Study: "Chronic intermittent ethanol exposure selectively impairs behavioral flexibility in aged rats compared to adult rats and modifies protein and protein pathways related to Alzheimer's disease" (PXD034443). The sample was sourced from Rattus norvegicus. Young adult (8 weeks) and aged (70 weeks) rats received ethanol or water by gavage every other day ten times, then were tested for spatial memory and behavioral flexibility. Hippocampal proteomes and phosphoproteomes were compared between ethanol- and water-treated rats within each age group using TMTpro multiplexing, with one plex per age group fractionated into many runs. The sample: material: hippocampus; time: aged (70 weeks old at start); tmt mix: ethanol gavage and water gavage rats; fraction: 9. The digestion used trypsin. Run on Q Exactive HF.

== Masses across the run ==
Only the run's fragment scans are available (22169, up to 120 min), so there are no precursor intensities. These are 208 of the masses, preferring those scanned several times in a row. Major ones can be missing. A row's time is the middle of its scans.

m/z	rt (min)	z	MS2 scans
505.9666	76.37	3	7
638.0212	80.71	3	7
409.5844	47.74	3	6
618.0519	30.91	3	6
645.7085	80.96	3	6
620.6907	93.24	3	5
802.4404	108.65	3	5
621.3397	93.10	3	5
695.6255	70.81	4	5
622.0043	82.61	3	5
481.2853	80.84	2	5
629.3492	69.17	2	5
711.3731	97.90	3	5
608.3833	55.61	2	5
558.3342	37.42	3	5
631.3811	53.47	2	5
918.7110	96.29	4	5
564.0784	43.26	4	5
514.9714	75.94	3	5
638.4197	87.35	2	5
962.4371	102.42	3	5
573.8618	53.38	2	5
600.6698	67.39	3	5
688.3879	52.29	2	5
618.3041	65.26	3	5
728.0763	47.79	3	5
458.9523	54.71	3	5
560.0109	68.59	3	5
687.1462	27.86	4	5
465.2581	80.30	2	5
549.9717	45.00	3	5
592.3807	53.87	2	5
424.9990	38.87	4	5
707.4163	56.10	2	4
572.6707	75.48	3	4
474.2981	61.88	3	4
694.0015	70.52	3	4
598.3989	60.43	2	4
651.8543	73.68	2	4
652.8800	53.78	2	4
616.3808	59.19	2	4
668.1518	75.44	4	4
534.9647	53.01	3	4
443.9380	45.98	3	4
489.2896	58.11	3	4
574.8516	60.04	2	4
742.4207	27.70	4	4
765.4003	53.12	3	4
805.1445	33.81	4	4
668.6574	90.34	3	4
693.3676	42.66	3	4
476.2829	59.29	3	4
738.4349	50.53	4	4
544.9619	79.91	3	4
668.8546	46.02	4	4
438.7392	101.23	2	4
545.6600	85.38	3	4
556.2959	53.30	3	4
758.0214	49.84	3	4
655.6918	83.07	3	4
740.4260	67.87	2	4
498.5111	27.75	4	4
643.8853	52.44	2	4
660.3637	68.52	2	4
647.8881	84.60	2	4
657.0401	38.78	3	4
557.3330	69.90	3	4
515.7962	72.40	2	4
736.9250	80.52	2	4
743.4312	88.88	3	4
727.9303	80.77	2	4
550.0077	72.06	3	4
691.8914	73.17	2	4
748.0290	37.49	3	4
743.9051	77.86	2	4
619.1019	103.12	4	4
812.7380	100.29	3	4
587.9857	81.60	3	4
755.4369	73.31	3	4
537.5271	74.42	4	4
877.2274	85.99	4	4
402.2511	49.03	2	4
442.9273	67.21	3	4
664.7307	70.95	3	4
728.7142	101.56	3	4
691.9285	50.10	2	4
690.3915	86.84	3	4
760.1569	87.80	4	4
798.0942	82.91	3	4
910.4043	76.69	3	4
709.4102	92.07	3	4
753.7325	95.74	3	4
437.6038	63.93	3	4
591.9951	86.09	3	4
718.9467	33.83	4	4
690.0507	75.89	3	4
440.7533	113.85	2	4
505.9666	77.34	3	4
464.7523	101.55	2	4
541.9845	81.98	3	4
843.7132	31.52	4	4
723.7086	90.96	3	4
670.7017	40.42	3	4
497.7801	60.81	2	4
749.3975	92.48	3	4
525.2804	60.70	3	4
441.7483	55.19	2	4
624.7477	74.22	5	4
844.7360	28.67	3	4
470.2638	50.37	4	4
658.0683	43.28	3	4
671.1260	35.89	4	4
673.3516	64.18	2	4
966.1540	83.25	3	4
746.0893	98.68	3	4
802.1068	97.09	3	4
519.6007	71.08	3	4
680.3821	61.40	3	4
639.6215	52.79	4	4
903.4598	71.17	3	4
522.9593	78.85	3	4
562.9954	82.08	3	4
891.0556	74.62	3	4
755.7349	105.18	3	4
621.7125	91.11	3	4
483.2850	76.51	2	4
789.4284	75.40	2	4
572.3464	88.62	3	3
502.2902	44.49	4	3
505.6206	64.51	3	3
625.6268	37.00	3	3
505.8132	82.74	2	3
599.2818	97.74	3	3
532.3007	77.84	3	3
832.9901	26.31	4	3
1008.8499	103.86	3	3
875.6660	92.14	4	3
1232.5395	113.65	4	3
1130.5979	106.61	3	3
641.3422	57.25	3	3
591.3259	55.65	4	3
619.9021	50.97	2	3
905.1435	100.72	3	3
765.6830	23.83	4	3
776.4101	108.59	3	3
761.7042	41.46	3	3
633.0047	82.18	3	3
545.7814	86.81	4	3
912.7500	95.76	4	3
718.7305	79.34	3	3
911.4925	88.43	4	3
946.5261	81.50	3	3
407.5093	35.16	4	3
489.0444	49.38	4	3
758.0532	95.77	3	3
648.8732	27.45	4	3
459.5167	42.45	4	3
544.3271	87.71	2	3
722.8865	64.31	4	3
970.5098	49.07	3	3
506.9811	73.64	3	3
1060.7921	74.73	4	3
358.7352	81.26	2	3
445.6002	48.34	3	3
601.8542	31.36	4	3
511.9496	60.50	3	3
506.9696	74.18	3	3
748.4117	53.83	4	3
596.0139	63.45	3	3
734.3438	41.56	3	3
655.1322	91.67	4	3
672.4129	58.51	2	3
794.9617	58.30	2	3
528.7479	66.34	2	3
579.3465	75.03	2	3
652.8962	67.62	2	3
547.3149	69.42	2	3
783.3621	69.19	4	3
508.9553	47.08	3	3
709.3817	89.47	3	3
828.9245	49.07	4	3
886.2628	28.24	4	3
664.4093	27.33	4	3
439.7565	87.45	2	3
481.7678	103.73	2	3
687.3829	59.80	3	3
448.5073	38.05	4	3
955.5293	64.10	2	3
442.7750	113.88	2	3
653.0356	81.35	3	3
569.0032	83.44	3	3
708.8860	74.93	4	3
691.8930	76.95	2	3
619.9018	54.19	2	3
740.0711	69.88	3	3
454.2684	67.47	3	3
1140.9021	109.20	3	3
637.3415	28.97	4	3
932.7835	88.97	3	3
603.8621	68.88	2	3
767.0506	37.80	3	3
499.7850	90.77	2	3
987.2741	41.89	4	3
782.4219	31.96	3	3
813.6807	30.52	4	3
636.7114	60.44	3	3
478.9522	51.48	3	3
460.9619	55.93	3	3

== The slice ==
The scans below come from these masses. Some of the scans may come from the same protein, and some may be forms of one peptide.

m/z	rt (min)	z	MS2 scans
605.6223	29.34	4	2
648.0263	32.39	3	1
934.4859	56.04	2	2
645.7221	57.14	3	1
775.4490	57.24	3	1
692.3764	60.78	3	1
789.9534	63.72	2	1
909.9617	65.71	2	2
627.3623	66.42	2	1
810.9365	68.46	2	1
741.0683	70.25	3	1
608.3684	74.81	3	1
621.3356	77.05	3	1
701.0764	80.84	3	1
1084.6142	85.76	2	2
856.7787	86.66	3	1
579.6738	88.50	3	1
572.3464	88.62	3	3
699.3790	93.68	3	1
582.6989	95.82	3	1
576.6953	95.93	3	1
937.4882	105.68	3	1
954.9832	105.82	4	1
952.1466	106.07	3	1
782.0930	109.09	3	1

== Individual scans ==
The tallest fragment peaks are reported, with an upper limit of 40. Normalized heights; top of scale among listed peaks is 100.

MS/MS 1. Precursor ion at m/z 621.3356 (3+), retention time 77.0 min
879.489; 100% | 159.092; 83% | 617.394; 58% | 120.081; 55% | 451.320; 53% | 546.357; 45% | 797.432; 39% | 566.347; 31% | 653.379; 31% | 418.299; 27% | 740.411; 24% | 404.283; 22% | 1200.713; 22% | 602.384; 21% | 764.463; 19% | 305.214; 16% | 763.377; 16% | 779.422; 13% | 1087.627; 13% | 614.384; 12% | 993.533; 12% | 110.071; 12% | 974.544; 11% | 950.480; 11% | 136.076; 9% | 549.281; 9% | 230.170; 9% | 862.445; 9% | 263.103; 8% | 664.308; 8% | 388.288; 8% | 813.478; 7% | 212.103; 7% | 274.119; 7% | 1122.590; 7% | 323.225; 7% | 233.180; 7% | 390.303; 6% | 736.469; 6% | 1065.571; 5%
ID: (tmtpro)-LQAFDWGSSDK(tmtpro)
P(correct): 99%
Protein: Lysosomal acid lipase/cholesteryl ester hydrolase (Lipa, Q64194)
Identified fragments: 451.320 y1+; 566.347 y2+; 653.379 y3+; 740.411 y4+; 797.432 y5+; 418.299 b1+; 546.357 b2+; 617.394 b3+; 764.463 b4+; 879.489 b5+; 1065.571 b6+; 1122.590 b7+; 779.422 y5-H2O+; 390.303 a1+; 736.469 a4+; 263.103 int(FD); 120.081 immonium F; 159.092 immonium W; 305.214 cleaved tag
Probable co-eluting peptide: (tmtpro)-VPTPNVSVVDLTC(cam)R, 3+, precursor 621.01. Ions: 549.281 y4+; 602.384 b3+; 664.308 y5+; 763.377 y6+; 813.478 b5+; 862.445 y7+

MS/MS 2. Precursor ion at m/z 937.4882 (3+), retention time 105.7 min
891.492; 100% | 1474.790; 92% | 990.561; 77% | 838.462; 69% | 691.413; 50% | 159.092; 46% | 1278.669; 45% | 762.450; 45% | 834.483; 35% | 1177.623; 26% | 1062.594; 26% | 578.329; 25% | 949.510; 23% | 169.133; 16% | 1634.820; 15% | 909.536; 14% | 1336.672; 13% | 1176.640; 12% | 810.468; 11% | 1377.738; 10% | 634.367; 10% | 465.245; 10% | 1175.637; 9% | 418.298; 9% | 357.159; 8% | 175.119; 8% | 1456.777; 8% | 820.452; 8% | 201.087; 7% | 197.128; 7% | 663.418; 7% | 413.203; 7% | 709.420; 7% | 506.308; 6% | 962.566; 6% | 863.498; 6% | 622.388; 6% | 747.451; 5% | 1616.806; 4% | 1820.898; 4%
ID: (tmtpro)-C(cam)LIAEVWC(cam)PVTDLDSIQFALR
P(correct): 99%
Protein: V-type proton ATPase 116 kDa subunit a 1 (Atp6v0a1, P25286)
Identified fragments: 175.119 y1+; 506.308 y4+; 634.367 y5+; 747.451 y6+; 834.483 y7+; 949.510 y8+; 1062.594 y9+; 1177.623 y10+; 1278.669 y11+; 1377.738 y12+; 1474.790 y13+; 1634.820 y14+; 1820.898 y15+; 465.245 b1+; 578.329 b2+; 691.413 b3+; 762.450 b4+; 891.492 b5+; 990.561 b6+; 1176.640 b7+; 1336.672 b8+; 1456.777 y13-H2O+; 1616.806 y14-H2O+; 663.418 a3+; 863.498 a5+; 962.566 a6+; 169.133 int(PV-CO); 197.128 int(PV); 201.087 int(AE); 357.159 int(C(cam)PV); 413.203 int(PVTD); 159.092 immonium W

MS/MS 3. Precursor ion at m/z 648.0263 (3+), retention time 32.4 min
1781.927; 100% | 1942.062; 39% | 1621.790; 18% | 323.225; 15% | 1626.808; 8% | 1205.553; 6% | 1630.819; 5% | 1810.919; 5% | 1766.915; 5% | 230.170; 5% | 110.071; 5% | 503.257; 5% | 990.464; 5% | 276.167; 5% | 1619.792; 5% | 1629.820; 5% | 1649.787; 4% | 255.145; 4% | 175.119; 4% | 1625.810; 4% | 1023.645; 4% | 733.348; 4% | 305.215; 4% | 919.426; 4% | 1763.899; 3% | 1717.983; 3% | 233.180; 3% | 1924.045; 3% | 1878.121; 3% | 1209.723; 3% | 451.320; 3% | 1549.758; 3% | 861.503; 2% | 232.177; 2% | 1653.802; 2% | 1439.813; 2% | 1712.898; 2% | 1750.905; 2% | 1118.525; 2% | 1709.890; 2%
ID: (tmtpro)-K(tmtpro)SQAWTESGSPR
P(correct): 90%
Protein: Junction mediating and regulatory protein, p53 cofactor (Jmy, M0R8J3)
Identified fragments: 175.119 y1+; 503.257 y5+; 733.348 y7+; 919.426 y8+; 990.464 y9+; 1118.525 y10+; 1205.553 y11+; 1023.645 b4+; 1209.723 b5+; 1439.813 b7+; 255.145 y2-NH3+; 1942.062 precursor+; 305.215 cleaved tag

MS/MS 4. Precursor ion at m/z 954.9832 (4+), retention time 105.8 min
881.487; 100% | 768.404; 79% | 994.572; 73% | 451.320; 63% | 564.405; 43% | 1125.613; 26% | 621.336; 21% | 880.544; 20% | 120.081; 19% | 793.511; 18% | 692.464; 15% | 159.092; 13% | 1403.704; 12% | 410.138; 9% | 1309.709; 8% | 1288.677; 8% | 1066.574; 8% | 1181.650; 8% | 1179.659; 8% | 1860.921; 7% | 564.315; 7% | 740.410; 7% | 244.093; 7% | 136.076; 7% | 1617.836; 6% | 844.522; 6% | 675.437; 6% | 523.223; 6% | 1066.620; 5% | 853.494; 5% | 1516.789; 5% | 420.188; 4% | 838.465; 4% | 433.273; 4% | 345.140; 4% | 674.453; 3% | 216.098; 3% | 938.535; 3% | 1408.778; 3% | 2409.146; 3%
ID: (tmtpro)-GAMGFILMYDITNEESFNAVQDWSTQIK(tmtpro)
P(correct): 99%
Protein: Ras-related protein Rab-3C (Rab3c, P62824) (or a close relative)
Identified fragments: 451.320 y1+; 564.405 y2+; 692.464 y3+; 793.511 y4+; 880.544 y5+; 1066.620 y6+; 1181.650 y7+; 1309.709 y8+; 1408.778 y9+; 740.410 y10++; 433.273 b2+; 564.315 b3+; 621.336 b4+; 768.404 b5+; 881.487 b6+; 994.572 b7+; 1125.613 b8+; 1288.677 b9+; 1403.704 b10+; 1516.789 b11+; 1617.836 b12+; 1860.921 b14+; 2409.146 b19+; 674.453 y3-H2O+; 675.437 y3-NH3+; 853.494 a6+; 216.098 int(TN); 244.093 int(NE); 345.140 int(TNE); 410.138 int(MYD); 420.188 int(SFNA); 523.223 int(LMYD); 120.081 immonium F; 136.076 immonium Y; 159.092 immonium W

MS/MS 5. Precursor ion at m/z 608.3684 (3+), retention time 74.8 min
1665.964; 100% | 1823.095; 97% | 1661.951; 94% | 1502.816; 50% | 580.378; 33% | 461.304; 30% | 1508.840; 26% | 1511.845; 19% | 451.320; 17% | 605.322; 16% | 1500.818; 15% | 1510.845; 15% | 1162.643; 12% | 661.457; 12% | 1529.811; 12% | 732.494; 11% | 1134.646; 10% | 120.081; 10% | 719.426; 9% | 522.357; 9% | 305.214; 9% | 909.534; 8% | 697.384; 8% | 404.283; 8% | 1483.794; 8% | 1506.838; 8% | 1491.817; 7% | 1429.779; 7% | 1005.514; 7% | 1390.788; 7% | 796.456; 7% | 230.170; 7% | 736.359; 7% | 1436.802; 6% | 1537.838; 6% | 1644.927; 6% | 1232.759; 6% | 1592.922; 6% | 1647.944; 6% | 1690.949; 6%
ID: (tmtpro)-AQSPLLPEPLK(tmtpro) plus a sodium ion in place of a proton (+21.982 Da), site not determined
P(correct): 40%
Protein: Microtubule-associated protein 6 (Map6, Q63560), if the peptide is right
Identified fragments: 451.320 y1+; 661.457 y3+; 909.534 y5+; 1232.759 y8+; 1162.643 b8+; 1134.646 a8+; 1823.095 precursor+; 305.214 cleaved tag

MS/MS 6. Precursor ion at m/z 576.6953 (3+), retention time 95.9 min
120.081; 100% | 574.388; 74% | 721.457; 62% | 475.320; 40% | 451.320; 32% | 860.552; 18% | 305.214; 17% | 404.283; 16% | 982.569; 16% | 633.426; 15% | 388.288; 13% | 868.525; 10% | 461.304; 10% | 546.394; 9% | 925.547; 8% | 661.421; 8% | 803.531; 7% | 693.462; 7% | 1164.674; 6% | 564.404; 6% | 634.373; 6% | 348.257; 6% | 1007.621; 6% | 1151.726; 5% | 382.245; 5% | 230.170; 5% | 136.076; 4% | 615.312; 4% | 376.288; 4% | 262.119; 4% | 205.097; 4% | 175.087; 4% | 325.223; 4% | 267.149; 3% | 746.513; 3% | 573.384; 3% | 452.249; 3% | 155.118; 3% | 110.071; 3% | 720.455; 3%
ID: (tmtpro)-VAVFFGGLS(-h2o)IK(tmtpro)
P(correct): 90%
Protein: Spliceosome RNA helicase Ddx39b (Ddx39b, Q63413)
Identified fragments: 451.320 y1+; 564.404 y2+; 633.426 y3+; 746.513 y4+; 803.531 y5+; 860.552 y6+; 1007.621 y7+; 404.283 b1+; 475.320 b2+; 574.388 b3+; 721.457 b4+; 868.525 b5+; 925.547 b6+; 982.569 b7+; 1164.674 b9+; 376.288 a1+; 546.394 a3+; 693.462 a4+; 205.097 int(FG); 262.119 int(FGG); 120.081 immonium F; 305.214 cleaved tag

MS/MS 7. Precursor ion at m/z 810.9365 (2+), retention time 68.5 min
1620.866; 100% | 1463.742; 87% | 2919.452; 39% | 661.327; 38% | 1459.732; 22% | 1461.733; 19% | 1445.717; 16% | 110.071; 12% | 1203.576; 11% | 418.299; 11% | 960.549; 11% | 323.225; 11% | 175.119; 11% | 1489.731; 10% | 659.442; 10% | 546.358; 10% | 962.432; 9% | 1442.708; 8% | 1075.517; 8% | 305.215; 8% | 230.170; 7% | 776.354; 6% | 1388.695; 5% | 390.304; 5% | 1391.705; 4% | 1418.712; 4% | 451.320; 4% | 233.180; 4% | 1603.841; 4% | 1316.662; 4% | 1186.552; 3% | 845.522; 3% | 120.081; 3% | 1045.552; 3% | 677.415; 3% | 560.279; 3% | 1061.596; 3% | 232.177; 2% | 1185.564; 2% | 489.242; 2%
ID: (tmtpro)-LQIWDTAGQER
P(correct): 45%
Not ruled out: (tmtpro)-LQLWDTAGQER (prob. 45%); (tmtpro)-IQIWDTAGQER (prob. 5%); (tmtpro)-IQLWDTAGQER (prob. 5%)
I/L variants: identical fragment masses.
Protein: Ras-related protein Rab-3C (Rab3c, P62824) (or a close relative)
Identified fragments, assuming the first: 175.119 y1+; 489.242 y4+; 560.279 y5+; 661.327 y6+; 776.354 y7+; 962.432 y8+; 1075.517 y9+; 1203.576 y10+; 418.299 b1+; 546.358 b2+; 659.442 b3+; 845.522 b4+; 960.549 b5+; 1061.596 b6+; 1185.564 y10-H2O+; 1186.552 y10-NH3+; 390.304 a1+; 1620.866 precursor+; 305.215 cleaved tag

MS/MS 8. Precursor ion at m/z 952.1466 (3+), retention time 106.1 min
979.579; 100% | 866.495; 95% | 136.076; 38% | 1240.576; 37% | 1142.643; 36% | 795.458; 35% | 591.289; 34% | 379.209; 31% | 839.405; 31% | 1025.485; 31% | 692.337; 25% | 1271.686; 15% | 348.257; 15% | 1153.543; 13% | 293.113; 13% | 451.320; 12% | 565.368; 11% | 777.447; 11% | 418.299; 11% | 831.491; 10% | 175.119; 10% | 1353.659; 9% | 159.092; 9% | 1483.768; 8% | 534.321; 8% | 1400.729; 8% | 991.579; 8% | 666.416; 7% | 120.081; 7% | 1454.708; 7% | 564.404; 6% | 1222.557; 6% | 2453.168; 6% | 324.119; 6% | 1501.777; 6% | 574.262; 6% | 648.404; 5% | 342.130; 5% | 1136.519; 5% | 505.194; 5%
ID: (tmtpro)-LFTEALYEETLSQWFTPDGFR
P(correct): 99%
Protein: Protein-lysine N-trimethyltransferase SMYD5 (Smyd5, D3ZII8)
Identified fragments: 175.119 y1+; 379.209 y3+; 591.289 y5+; 692.337 y6+; 839.405 y7+; 1025.485 y8+; 1153.543 y9+; 1240.576 y10+; 1353.659 y11+; 1454.708 y12+; 418.299 b1+; 565.368 b2+; 666.416 b3+; 795.458 b4+; 866.495 b5+; 979.579 b6+; 1142.643 b7+; 1271.686 b8+; 1400.729 b9+; 1501.777 b10+; 574.262 y5-NH3+; 1136.519 y9-NH3+; 1222.557 y10-H2O+; 648.404 b3-H2O+; 777.447 b4-H2O+; 1483.768 b10-H2O+; 293.113 int(YE); 120.081 immonium F; 136.076 immonium Y; 159.092 immonium W

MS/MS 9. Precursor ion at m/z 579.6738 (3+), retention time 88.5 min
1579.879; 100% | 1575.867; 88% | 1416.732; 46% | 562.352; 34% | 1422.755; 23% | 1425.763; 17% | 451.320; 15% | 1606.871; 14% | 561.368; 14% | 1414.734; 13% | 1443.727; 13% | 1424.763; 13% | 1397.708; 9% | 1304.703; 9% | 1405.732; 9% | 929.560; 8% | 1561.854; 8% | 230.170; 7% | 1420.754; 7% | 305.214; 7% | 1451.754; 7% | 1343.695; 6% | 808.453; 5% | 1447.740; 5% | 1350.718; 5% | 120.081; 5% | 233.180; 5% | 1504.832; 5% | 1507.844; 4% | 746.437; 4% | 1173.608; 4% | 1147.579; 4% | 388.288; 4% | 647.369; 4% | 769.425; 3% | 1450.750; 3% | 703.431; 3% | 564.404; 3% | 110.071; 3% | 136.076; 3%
ID: (tmtpro)-NFLELTELK(tmtpro) + a sodium ion in place of a proton (+21.982 Da) (site open)
P(correct): 25%
Protein: V-type proton ATPase 116 kDa subunit a 1 (Atp6v0a1, P25286), if the peptide is right
Identified fragments: 451.320 y1+; 564.404 y2+; 929.560 y5+; 808.453 b4+; 1173.608 b7+; 120.081 immonium F; 305.214 cleaved tag

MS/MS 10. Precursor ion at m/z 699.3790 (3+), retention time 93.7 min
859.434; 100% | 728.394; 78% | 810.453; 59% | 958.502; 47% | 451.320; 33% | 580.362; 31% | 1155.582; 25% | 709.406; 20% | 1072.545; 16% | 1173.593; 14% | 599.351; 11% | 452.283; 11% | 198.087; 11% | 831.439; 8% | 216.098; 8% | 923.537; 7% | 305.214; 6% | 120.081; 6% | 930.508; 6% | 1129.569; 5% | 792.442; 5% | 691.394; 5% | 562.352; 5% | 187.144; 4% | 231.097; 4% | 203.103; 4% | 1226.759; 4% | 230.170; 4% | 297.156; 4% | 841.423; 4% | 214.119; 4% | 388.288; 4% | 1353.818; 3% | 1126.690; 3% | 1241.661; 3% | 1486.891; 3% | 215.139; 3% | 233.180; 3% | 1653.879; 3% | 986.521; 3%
ID: (tmtpro)-FFEMVNTITEEK(tmtpro)
P(correct): 99%
Protein: mitogen-activated protein kinase kinase kinase (Map3k5, A0A8I6AEL0)
Identified fragments: 451.320 y1+; 580.362 y2+; 709.406 y3+; 810.453 y4+; 923.537 y5+; 452.283 b1+; 599.351 b2+; 728.394 b3+; 859.434 b4+; 958.502 b5+; 1072.545 b6+; 1173.593 b7+; 562.352 y2-H2O+; 691.394 y3-H2O+; 792.442 y4-H2O+; 841.423 b4-H2O+; 1155.582 b7-H2O+; 831.439 a4+; 930.508 a5+; 187.144 int(TI-CO); 198.087 int(NT-H2O); 203.103 int(TE-CO); 214.119 int(VN); 215.139 int(TI); 216.098 int(NT); 231.097 int(TE); 120.081 immonium F; 305.214 cleaved tag

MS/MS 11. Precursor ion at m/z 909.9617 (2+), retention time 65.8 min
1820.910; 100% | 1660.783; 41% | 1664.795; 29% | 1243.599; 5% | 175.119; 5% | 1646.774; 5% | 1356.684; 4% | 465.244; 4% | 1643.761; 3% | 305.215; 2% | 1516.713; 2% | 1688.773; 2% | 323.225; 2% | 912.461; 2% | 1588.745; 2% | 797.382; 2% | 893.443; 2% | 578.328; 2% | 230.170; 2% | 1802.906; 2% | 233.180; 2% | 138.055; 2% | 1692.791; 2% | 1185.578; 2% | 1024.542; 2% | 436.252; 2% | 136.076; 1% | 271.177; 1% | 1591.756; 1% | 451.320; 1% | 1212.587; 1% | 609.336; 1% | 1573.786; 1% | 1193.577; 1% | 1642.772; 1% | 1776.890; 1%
ID: (tmtpro)-C(cam)LGC(cam)ISNTASYLR
P(correct): 90%
Protein: V-type proton ATPase 116 kDa subunit a 1 (Atp6v0a1, P25286)
Identified fragments: 175.119 y1+; 609.336 y5+; 1024.542 y9+; 465.244 b1+; 578.328 b2+; 271.177 y2-NH3+; 893.443 y8-H2O+; 136.076 immonium Y; 305.215 cleaved tag

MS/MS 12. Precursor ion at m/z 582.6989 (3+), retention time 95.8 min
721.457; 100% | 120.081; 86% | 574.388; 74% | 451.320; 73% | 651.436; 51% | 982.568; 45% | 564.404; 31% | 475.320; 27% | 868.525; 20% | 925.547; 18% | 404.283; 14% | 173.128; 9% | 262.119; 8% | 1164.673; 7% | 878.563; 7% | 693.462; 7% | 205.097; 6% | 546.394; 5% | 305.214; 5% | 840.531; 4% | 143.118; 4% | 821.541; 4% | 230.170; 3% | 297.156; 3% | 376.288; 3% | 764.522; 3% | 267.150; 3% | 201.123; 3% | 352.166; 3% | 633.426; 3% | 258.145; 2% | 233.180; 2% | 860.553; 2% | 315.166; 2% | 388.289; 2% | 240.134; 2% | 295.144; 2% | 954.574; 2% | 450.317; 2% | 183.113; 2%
Compared with scan 6, the neutral mass is about 18.01 Da heavier. The peaks in common include that scan's b2+, b3+, b4+, b5+, b6+, b7+, y1+ and y2+. Moved by the same mass: scan 6's y3+ to 651.436, y4+ to 764.522, y5+ to 821.541, y6+ to 878.563.
ID: (tmtpro)-VAVFFGGLSIK(tmtpro)
P(correct): 99%
Protein: Spliceosome RNA helicase Ddx39b (Ddx39b, Q63413)
Identified fragments: 451.320 y1+; 564.404 y2+; 651.436 y3+; 764.522 y4+; 821.541 y5+; 878.563 y6+; 404.283 b1+; 475.320 b2+; 574.388 b3+; 721.457 b4+; 868.525 b5+; 925.547 b6+; 982.568 b7+; 633.426 y3-H2O+; 860.553 y6-H2O+; 1164.673 b9-H2O+; 376.288 a1+; 546.394 a3+; 693.462 a4+; 840.531 a5+; 954.574 a7+; 173.128 int(LS-CO); 183.113 int(LS-H2O); 201.123 int(LS); 205.097 int(FG); 240.134 int(GLS-H2O); 258.145 int(GLS); 262.119 int(FGG); 267.150 int(FF-CO); 295.144 int(FF); 315.166 int(GGLS); 352.166 int(FFG); 120.081 immonium F; 305.214 cleaved tag

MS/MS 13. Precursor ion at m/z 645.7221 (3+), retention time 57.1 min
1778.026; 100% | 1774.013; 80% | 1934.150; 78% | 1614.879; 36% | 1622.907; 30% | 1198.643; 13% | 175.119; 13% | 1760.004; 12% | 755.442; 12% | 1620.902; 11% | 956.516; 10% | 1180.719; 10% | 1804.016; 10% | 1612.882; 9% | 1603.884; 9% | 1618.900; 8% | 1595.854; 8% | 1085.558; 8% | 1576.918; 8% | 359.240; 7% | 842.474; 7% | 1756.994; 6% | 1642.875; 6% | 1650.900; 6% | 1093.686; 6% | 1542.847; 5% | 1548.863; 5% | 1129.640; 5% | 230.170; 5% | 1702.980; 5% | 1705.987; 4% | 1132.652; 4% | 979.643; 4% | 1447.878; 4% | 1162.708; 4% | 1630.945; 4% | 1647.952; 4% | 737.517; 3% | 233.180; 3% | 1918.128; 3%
ID: (tmtpro)-K(tmtpro)LENSPLGEALR
P(correct): 99%
Protein: OCIA domain-containing protein 1 (Ociad1, Q5XIG4)
Identified fragments: 175.119 y1+; 359.240 y3+; 755.442 y7+; 842.474 y8+; 956.516 y9+; 1085.558 y10+; 1198.643 y11+; 737.517 b1+; 979.643 b3+; 1093.686 b4+; 1180.719 b5+; 1447.878 b8+; 1576.918 b9+; 1647.952 b10+; 1162.708 b5-H2O+

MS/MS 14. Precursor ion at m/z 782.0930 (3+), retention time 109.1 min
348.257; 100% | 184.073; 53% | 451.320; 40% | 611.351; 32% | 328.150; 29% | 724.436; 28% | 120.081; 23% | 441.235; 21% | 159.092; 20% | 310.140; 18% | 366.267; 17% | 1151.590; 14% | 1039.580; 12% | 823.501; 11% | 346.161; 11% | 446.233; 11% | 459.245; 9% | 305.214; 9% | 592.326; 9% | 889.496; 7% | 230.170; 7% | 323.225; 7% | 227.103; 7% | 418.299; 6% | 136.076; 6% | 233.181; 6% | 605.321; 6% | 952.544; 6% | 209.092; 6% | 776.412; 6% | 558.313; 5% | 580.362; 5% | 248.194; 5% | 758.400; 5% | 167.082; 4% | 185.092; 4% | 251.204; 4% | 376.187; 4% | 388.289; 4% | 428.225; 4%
ID: (ac)-TTTLVSATIFDLSEVLC(cam)K(tmtpro)
P(correct): 99%
Protein: mRNA decay activator protein ZFP36L1 (Zfp36l1, P17431)
Identified fragments: 451.320 y1+; 611.351 y2+; 724.436 y3+; 823.501 y4+; 952.544 y5+; 1039.580 y6+; 346.161 b3+; 459.245 b4+; 558.313 b5+; 227.103 b2-H2O+; 328.150 b3-H2O+; 441.235 b4-H2O+; 776.412 precursor-NH3+++; 376.187 int(IFD); 120.081 immonium F; 305.214 cleaved tag

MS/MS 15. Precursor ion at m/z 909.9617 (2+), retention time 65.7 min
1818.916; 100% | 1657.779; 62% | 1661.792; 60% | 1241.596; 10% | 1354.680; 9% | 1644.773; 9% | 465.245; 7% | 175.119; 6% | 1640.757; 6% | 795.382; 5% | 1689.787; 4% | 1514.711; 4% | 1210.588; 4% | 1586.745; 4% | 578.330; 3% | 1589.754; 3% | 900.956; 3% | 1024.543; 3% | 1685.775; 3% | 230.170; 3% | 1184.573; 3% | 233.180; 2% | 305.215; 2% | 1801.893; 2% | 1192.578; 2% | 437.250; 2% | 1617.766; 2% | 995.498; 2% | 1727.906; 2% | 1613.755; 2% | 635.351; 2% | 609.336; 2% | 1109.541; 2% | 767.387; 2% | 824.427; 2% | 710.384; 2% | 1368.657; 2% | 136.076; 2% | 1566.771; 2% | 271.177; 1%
The same precursor as scan 11 and at about the same time. Shared peaks include that scan's b1+, b2+, y1+, y5+ and y9+.
ID: (tmtpro)-C(cam)LGC(cam)ISNTASYLR
P(correct): 99%
Protein: V-type proton ATPase 116 kDa subunit a 1 (Atp6v0a1, P25286)
Identified fragments: 175.119 y1+; 609.336 y5+; 710.384 y6+; 824.427 y7+; 1024.543 y9+; 1184.573 y10+; 1241.596 y11+; 1354.680 y12+; 465.245 b1+; 578.330 b2+; 635.351 b3+; 795.382 b4+; 995.498 b6+; 1109.541 b7+; 1210.588 b8+; 1368.657 b10+; 271.177 y2-NH3+; 1192.578 b8-H2O+; 437.250 a1+; 767.387 a4+; 900.956 precursor-H2O++; 1818.916 precursor+; 136.076 immonium Y; 305.215 cleaved tag

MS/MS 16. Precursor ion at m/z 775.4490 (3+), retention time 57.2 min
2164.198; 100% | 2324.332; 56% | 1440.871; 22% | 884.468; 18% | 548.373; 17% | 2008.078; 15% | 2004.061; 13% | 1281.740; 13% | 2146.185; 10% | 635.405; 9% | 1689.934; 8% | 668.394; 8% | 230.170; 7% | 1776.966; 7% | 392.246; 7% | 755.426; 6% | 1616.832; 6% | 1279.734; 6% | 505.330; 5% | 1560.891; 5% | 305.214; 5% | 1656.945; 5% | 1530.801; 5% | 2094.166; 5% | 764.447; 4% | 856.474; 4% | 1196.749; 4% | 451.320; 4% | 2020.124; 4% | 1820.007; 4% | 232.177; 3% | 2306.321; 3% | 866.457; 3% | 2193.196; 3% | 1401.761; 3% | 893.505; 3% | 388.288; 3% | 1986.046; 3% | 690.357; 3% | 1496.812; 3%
ID: (tmtpro)-SLYSEPFK(tmtpro)ESPK(tmtpro)
P(correct): 99%
Protein: Microtubule-associated protein 6 (Map6, Q63560)
Identified fragments: 451.320 y1+; 548.373 y2+; 635.405 y3+; 764.447 y4+; 1196.749 y5+; 1440.871 y7+; 1656.945 y9+; 1820.007 y10+; 392.246 b1+; 505.330 b2+; 668.394 b3+; 755.426 b4+; 884.468 b5+; 1560.891 b8+; 1689.934 b9+; 1776.966 b10+; 866.457 b5-H2O+; 856.474 a5+; 2324.332 precursor+; 893.505 int(PFK(tmtpro)ES); 305.214 cleaved tag

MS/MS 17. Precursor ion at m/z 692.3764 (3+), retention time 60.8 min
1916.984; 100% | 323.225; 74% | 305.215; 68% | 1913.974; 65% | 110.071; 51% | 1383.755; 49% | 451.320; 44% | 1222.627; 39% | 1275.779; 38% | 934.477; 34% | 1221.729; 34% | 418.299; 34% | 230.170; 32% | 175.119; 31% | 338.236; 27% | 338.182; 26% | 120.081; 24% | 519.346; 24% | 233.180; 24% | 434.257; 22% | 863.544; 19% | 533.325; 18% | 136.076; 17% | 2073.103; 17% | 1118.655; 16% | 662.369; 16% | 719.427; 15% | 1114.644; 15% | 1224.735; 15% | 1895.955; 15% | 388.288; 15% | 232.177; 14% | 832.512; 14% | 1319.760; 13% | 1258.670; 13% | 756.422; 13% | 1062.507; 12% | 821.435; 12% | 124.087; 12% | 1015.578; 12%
ID: (tmtpro)-EEELEELK(tmtpro)EYR
P(correct): 99%
Protein: NEFA-interacting nuclear protein NIP30 (Psme3ip1, Q6AY90)
Identified fragments: 175.119 y1+; 338.182 y2+; 821.435 y10++; 434.257 b1+; 934.477 b5+; 136.076 immonium Y; 305.215 cleaved tag

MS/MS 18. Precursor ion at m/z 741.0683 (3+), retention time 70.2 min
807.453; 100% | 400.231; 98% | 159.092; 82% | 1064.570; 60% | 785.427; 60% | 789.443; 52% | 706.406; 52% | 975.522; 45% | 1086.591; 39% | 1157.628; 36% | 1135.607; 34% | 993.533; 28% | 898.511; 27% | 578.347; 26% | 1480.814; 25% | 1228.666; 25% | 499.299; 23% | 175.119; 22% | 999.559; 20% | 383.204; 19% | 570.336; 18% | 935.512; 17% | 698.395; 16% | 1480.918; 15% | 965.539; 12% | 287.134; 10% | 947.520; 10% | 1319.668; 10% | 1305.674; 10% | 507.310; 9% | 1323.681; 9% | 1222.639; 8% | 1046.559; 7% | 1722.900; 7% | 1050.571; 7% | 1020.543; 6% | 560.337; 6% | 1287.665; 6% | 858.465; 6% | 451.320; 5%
ID: (tmtpro)-TTAQTWAASTLSQAVPQR
P(correct): 99%
Protein: Splicing factor, arginine/serine-rich 14 (Predicted) (Sugp2, A6KA71)
Identified fragments: 175.119 y1+; 400.231 y3+; 499.299 y4+; 570.336 y5+; 698.395 y6+; 785.427 y7+; 898.511 y8+; 999.559 y9+; 1086.591 y10+; 1157.628 y11+; 1228.666 y12+; 507.310 b2+; 578.347 b3+; 706.406 b4+; 807.453 b5+; 993.533 b6+; 1064.570 b7+; 1135.607 b8+; 1222.639 b9+; 1323.681 b10+; 1722.900 b14+; 383.204 y3-NH3+; 560.337 b3-H2O+; 789.443 b5-H2O+; 975.522 b6-H2O+; 1046.559 b7-H2O+; 1305.674 b10-H2O+; 965.539 a6+; 287.134 int(SQA); 159.092 immonium W

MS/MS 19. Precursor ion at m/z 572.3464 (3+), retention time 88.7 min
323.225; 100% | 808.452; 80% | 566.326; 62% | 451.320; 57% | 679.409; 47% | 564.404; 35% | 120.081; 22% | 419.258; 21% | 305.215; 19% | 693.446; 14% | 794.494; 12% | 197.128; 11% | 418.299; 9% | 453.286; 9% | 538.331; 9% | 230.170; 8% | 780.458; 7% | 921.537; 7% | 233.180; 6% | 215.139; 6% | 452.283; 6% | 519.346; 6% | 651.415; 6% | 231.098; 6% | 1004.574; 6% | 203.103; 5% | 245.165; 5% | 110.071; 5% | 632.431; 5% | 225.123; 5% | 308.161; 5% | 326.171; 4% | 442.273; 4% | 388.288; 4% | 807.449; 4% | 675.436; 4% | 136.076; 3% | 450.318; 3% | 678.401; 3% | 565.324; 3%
ID: (tmtpro)-NFLELTELK(tmtpro)
P(correct): 99%
Protein: V-type proton ATPase 116 kDa subunit a 1 (Atp6v0a1, P25286)
Identified fragments: 451.320 y1+; 564.404 y2+; 693.446 y3+; 794.494 y4+; 419.258 b1+; 566.326 b2+; 679.409 b3+; 808.452 b4+; 921.537 b5+; 675.436 y3-H2O+; 1004.574 b6-H2O+; 538.331 a2+; 651.415 a3+; 780.458 a4+; 197.128 int(LT-H2O); 203.103 int(TE-CO); 215.139 int(LT); 231.098 int(TE); 120.081 immonium F; 305.215 cleaved tag

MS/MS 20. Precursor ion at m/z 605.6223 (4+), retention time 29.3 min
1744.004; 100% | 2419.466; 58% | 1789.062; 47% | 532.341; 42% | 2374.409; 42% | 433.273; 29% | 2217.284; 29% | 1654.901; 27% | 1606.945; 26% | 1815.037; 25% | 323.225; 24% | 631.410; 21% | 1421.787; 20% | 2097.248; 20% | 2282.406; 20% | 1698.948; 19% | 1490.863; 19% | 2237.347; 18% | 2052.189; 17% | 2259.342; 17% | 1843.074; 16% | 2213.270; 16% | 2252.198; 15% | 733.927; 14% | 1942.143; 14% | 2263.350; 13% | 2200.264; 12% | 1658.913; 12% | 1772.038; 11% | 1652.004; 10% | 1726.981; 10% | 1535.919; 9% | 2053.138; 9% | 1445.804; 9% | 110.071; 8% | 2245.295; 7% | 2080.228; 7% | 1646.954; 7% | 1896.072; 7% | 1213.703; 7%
ID: unidentified

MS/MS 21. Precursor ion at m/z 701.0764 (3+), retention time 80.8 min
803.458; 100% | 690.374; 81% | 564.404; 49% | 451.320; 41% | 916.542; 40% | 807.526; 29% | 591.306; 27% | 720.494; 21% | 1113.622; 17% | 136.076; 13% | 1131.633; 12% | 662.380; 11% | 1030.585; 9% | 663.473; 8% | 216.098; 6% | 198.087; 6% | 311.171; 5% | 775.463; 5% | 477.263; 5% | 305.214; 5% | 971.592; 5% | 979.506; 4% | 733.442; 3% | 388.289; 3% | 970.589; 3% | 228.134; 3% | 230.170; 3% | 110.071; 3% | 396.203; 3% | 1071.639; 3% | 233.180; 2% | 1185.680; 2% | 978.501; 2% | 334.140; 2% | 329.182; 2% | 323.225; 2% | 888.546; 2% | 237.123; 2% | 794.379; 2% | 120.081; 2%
ID: (tmtpro)-GDNVLINTYSGVLK(tmtpro)
P(correct): 99%
Protein: mitogen-activated protein kinase kinase kinase (Map3k5, A0A8I6AEL0)
Identified fragments: 451.320 y1+; 564.404 y2+; 663.473 y3+; 720.494 y4+; 807.526 y5+; 970.589 y6+; 1071.639 y7+; 1185.680 y8+; 477.263 b2+; 591.306 b3+; 690.374 b4+; 803.458 b5+; 916.542 b6+; 1030.585 b7+; 1131.633 b8+; 1113.622 b8-H2O+; 662.380 a4+; 775.463 a5+; 888.546 a6+; 198.087 int(NT-H2O); 216.098 int(NT); 228.134 int(IN); 311.171 int(INT-H2O); 329.182 int(INT); 136.076 immonium Y; 305.214 cleaved tag

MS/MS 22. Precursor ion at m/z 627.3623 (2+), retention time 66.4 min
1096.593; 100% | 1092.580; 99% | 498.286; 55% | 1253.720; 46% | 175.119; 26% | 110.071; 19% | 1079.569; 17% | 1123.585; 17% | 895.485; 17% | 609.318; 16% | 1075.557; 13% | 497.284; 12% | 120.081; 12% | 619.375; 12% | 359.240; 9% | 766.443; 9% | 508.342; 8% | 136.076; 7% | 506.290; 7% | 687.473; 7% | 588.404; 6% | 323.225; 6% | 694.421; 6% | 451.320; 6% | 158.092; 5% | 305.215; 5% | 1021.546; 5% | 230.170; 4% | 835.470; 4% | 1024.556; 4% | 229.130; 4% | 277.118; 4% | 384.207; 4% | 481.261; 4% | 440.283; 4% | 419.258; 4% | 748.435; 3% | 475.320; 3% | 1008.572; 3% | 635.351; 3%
ID: (tmtpro)-NSIFELAR
P(correct): 99%
Protein: Double-stranded RNA-specific adenosine deaminase (Adar, P55266)
Identified fragments: 175.119 y1+; 359.240 y3+; 635.351 y5+; 748.435 y6+; 835.470 y7+; 419.258 b1+; 506.290 b2+; 619.375 b3+; 766.443 b4+; 895.485 b5+; 1008.572 b6+; 158.092 y1-NH3+; 229.130 y2-NH3+; 1253.720 precursor+; 120.081 immonium F; 305.215 cleaved tag

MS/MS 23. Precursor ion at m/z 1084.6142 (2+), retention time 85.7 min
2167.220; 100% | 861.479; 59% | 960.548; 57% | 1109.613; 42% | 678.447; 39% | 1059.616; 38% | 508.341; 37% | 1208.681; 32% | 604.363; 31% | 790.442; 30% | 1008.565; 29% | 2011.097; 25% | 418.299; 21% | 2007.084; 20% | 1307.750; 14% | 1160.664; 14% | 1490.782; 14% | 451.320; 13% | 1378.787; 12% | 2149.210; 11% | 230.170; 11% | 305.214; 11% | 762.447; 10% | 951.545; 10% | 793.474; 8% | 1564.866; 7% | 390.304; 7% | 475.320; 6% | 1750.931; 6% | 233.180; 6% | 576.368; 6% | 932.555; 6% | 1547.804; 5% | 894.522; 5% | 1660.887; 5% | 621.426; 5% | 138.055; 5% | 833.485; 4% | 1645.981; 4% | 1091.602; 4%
ID: (tmtpro)-LGEWAVVTGGTDGIGK(tmtpro)
P(correct): 99%
Protein: Very-long-chain 3-oxoacyl-CoA reductase (Hsd17b12, Q6P7R8)
Identified fragments: 451.320 y1+; 508.341 y2+; 621.426 y3+; 678.447 y4+; 793.474 y5+; 894.522 y6+; 951.545 y7+; 1008.565 y8+; 1109.613 y9+; 1208.681 y10+; 1307.750 y11+; 1378.787 y12+; 1564.866 y13+; 1750.931 y15+; 418.299 b1+; 475.320 b2+; 604.363 b3+; 790.442 b4+; 861.479 b5+; 960.548 b6+; 1059.616 b7+; 1160.664 b8+; 1490.782 b12+; 1547.804 b13+; 1660.887 b14+; 1091.602 y9-H2O+; 390.304 a1+; 576.368 a3+; 762.447 a4+; 833.485 a5+; 932.555 a6+; 305.214 cleaved tag

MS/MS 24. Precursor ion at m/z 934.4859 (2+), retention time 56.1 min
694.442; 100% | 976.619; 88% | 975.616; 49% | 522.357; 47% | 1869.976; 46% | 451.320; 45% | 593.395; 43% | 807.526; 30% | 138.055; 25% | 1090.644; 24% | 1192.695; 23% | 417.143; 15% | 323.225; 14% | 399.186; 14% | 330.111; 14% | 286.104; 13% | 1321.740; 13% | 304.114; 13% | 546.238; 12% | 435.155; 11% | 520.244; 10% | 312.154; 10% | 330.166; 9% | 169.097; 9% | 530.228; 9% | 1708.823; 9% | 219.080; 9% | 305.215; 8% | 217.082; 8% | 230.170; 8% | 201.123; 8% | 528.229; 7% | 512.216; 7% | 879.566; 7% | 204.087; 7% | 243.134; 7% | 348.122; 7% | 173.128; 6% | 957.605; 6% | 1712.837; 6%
ID: MSESLETDPAITAAK(tmtpro)
P(correct): 99%
Protein: Ras-related protein Rab-3C (Rab3c, P62824)
Identified fragments: 451.320 y1+; 522.357 y2+; 593.395 y3+; 694.442 y4+; 807.526 y5+; 975.616 y7+; 1090.644 y8+; 219.080 b2+; 348.122 b3+; 435.155 b4+; 957.605 y7-H2O+; 330.111 b3-H2O+; 417.143 b4-H2O+; 530.228 b5-H2O+; 169.097 int(PA); 173.128 int(SL-CO); 201.123 int(SL); 217.082 int(SE); 243.134 int(LE); 286.104 int(SES-H2O); 304.114 int(SES); 312.154 int(ESL-H2O); 330.166 int(ESL); 305.215 cleaved tag

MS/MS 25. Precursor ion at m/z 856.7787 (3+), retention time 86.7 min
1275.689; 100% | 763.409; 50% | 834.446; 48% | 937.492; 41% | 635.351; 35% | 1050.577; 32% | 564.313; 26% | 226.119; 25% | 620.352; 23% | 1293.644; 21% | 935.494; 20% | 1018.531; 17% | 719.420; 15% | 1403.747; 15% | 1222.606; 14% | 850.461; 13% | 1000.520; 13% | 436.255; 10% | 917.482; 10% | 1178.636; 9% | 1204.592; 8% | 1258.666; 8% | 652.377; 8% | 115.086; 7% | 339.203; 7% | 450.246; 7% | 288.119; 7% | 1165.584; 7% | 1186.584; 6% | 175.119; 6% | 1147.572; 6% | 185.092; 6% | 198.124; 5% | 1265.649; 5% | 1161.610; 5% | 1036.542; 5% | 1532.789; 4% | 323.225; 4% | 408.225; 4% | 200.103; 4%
ID: (tmtpro)-MQAQATTEGAPQLSMVGLFQR
P(correct): 99%
Protein: Mitochondrial adenyl nucleotide antiporter SLC25A24 (Slc25a24, B1WC67)
Identified fragments: 175.119 y1+; 450.246 y3+; 620.352 y5+; 719.420 y6+; 850.461 y7+; 937.492 y8+; 1050.577 y9+; 1178.636 y10+; 1275.689 y11+; 1403.747 y13+; 1532.789 y14+; 436.255 b1+; 564.313 b2+; 635.351 b3+; 763.409 b4+; 834.446 b5+; 935.494 b6+; 1036.542 b7+; 1165.584 b8+; 1222.606 b9+; 1293.644 b10+; 1161.610 y10-NH3+; 1258.666 y11-NH3+; 917.482 b6-H2O+; 1018.531 b7-H2O+; 1147.572 b8-H2O+; 1204.592 b9-H2O+; 1265.649 a10+; 198.124 int(PQ-CO); 200.103 int(QA); 226.119 int(PQ); 288.119 int(TEG); 339.203 int(PQL)

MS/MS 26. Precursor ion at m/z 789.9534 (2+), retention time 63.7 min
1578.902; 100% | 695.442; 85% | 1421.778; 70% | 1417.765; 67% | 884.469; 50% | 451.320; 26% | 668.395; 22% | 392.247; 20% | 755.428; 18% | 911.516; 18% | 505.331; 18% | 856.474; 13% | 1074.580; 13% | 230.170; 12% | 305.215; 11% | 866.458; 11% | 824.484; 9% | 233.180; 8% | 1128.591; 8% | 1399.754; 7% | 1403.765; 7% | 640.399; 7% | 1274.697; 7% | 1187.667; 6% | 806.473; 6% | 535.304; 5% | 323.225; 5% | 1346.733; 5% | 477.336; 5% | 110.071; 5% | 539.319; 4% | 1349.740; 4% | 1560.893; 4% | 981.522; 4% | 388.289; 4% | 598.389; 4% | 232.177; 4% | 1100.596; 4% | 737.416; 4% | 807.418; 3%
Compared with scan 16, the neutral mass is about 745.43 Da lighter. The peaks in common include that scan's b1+, b2+, b3+, b4+, b5+ and y1+. Shifted by that mass: that scan's y7+ to 695.442 (y3+ here), y9+ to 911.516 (y5+ here), y10+ to 1074.580 (y6+ here).
ID: (tmtpro)-SLYSEPFK(tmtpro)
P(correct): 99%
Protein: Microtubule-associated protein 6 (Map6, Q63560)
Identified fragments: 451.320 y1+; 598.389 y2+; 695.442 y3+; 824.484 y4+; 911.516 y5+; 1074.580 y6+; 1187.667 y7+; 392.247 b1+; 505.331 b2+; 668.395 b3+; 755.428 b4+; 884.469 b5+; 981.522 b6+; 1128.591 b7+; 806.473 y4-H2O+; 737.416 b4-H2O+; 866.458 b5-H2O+; 477.336 a2+; 640.399 a3+; 856.474 a5+; 1100.596 a7+; 1578.902 precursor+; 305.215 cleaved tag

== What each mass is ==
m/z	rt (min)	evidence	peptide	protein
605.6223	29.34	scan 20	unassigned	-
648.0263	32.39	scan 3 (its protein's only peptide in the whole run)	(tmtpro)-K(tmtpro)SQAWTESGSPR	Jmy (rests on one peptide)
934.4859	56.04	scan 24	MSESLETDPAITAAK(tmtpro)	Rab3c
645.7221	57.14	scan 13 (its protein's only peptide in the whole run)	(tmtpro)-K(tmtpro)LENSPLGEALR	Ociad1 (rests on one peptide)
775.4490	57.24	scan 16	(tmtpro)-SLYSEPFK(tmtpro)ESPK(tmtpro)	Map6
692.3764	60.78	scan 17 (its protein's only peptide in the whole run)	(tmtpro)-EEELEELK(tmtpro)EYR	Psme3ip1 (rests on one peptide)
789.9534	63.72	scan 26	(tmtpro)-SLYSEPFK(tmtpro)	Map6
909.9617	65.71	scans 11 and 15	(tmtpro)-C(cam)LGC(cam)ISNTASYLR	Atp6v0a1
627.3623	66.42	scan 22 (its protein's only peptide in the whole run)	(tmtpro)-NSIFELAR	Adar (rests on one peptide)
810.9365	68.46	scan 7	(tmtpro)-LQIWDTAGQER (I or L uncertain)	Rab3c (or a close relative)
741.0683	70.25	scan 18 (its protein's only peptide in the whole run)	(tmtpro)-TTAQTWAASTLSQAVPQR	Sugp2 (rests on one peptide)
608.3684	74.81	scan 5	(tmtpro)-AQSPLLPEPLK(tmtpro) + a sodium ion in place of a proton (+21.982 Da) (site open) (only a guess)	Map6, if the peptide is right
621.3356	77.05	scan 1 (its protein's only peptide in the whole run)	(tmtpro)-LQAFDWGSSDK(tmtpro)	Lipa (rests on one peptide)
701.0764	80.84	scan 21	(tmtpro)-GDNVLINTYSGVLK(tmtpro)	Map3k5
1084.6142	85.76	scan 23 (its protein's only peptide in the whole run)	(tmtpro)-LGEWAVVTGGTDGIGK(tmtpro)	Hsd17b12 (rests on one peptide)
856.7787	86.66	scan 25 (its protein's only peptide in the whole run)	(tmtpro)-MQAQATTEGAPQLSMVGLFQR	Slc25a24 (rests on one peptide)
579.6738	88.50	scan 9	(tmtpro)-NFLELTELK(tmtpro) + a sodium ion in place of a proton (+21.982 Da) (site open) (only a guess)	Atp6v0a1, if the peptide is right
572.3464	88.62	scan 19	(tmtpro)-NFLELTELK(tmtpro)	Atp6v0a1
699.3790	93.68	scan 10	(tmtpro)-FFEMVNTITEEK(tmtpro)	Map3k5
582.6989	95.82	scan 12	(tmtpro)-VAVFFGGLSIK(tmtpro)	Ddx39b
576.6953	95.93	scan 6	(tmtpro)-VAVFFGGLS(-h2o)IK(tmtpro)	Ddx39b
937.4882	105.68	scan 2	(tmtpro)-C(cam)LIAEVWC(cam)PVTDLDSIQFALR	Atp6v0a1
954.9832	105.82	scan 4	(tmtpro)-GAMGFILMYDITNEESFNAVQDWSTQIK(tmtpro)	Rab3c (or a close relative)
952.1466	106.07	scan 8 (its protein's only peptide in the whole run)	(tmtpro)-LFTEALYEETLSQWFTPDGFR	Smyd5 (rests on one peptide)
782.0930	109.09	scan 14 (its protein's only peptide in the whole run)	(ac)-TTTLVSATIFDLSEVLC(cam)K(tmtpro)	Zfp36l1 (rests on one peptide)

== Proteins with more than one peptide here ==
- Scans 2, 11, 15 and 19: 3 peptides of V-type proton ATPase 116 kDa subunit a 1 (Atp6v0a1, P25286). These scans cover residues 121-129, 318-338 and 729-741 of its 838 residues. Scan 9 may belong here too.
- Scans 4, 7 and 24: 3 peptides of Ras-related protein Rab-3C (Rab3c, P62824). These scans cover residues 81-91, 102-129 and 195-209 of its 227 residues. 2 of the peptides could also come from a close relative.
- Scans 10 and 21: 2 peptides of mitogen-activated protein kinase kinase kinase (Map3k5, A0A8I6AEL0). These scans cover residues 653-664 and 813-826 of its 1381 residues.
- Scans 16 and 26: 2 peptides of Microtubule-associated protein 6 (Map6, Q63560). These scans cover residues 537-548 of its 952 residues. Scan 5 may belong here too.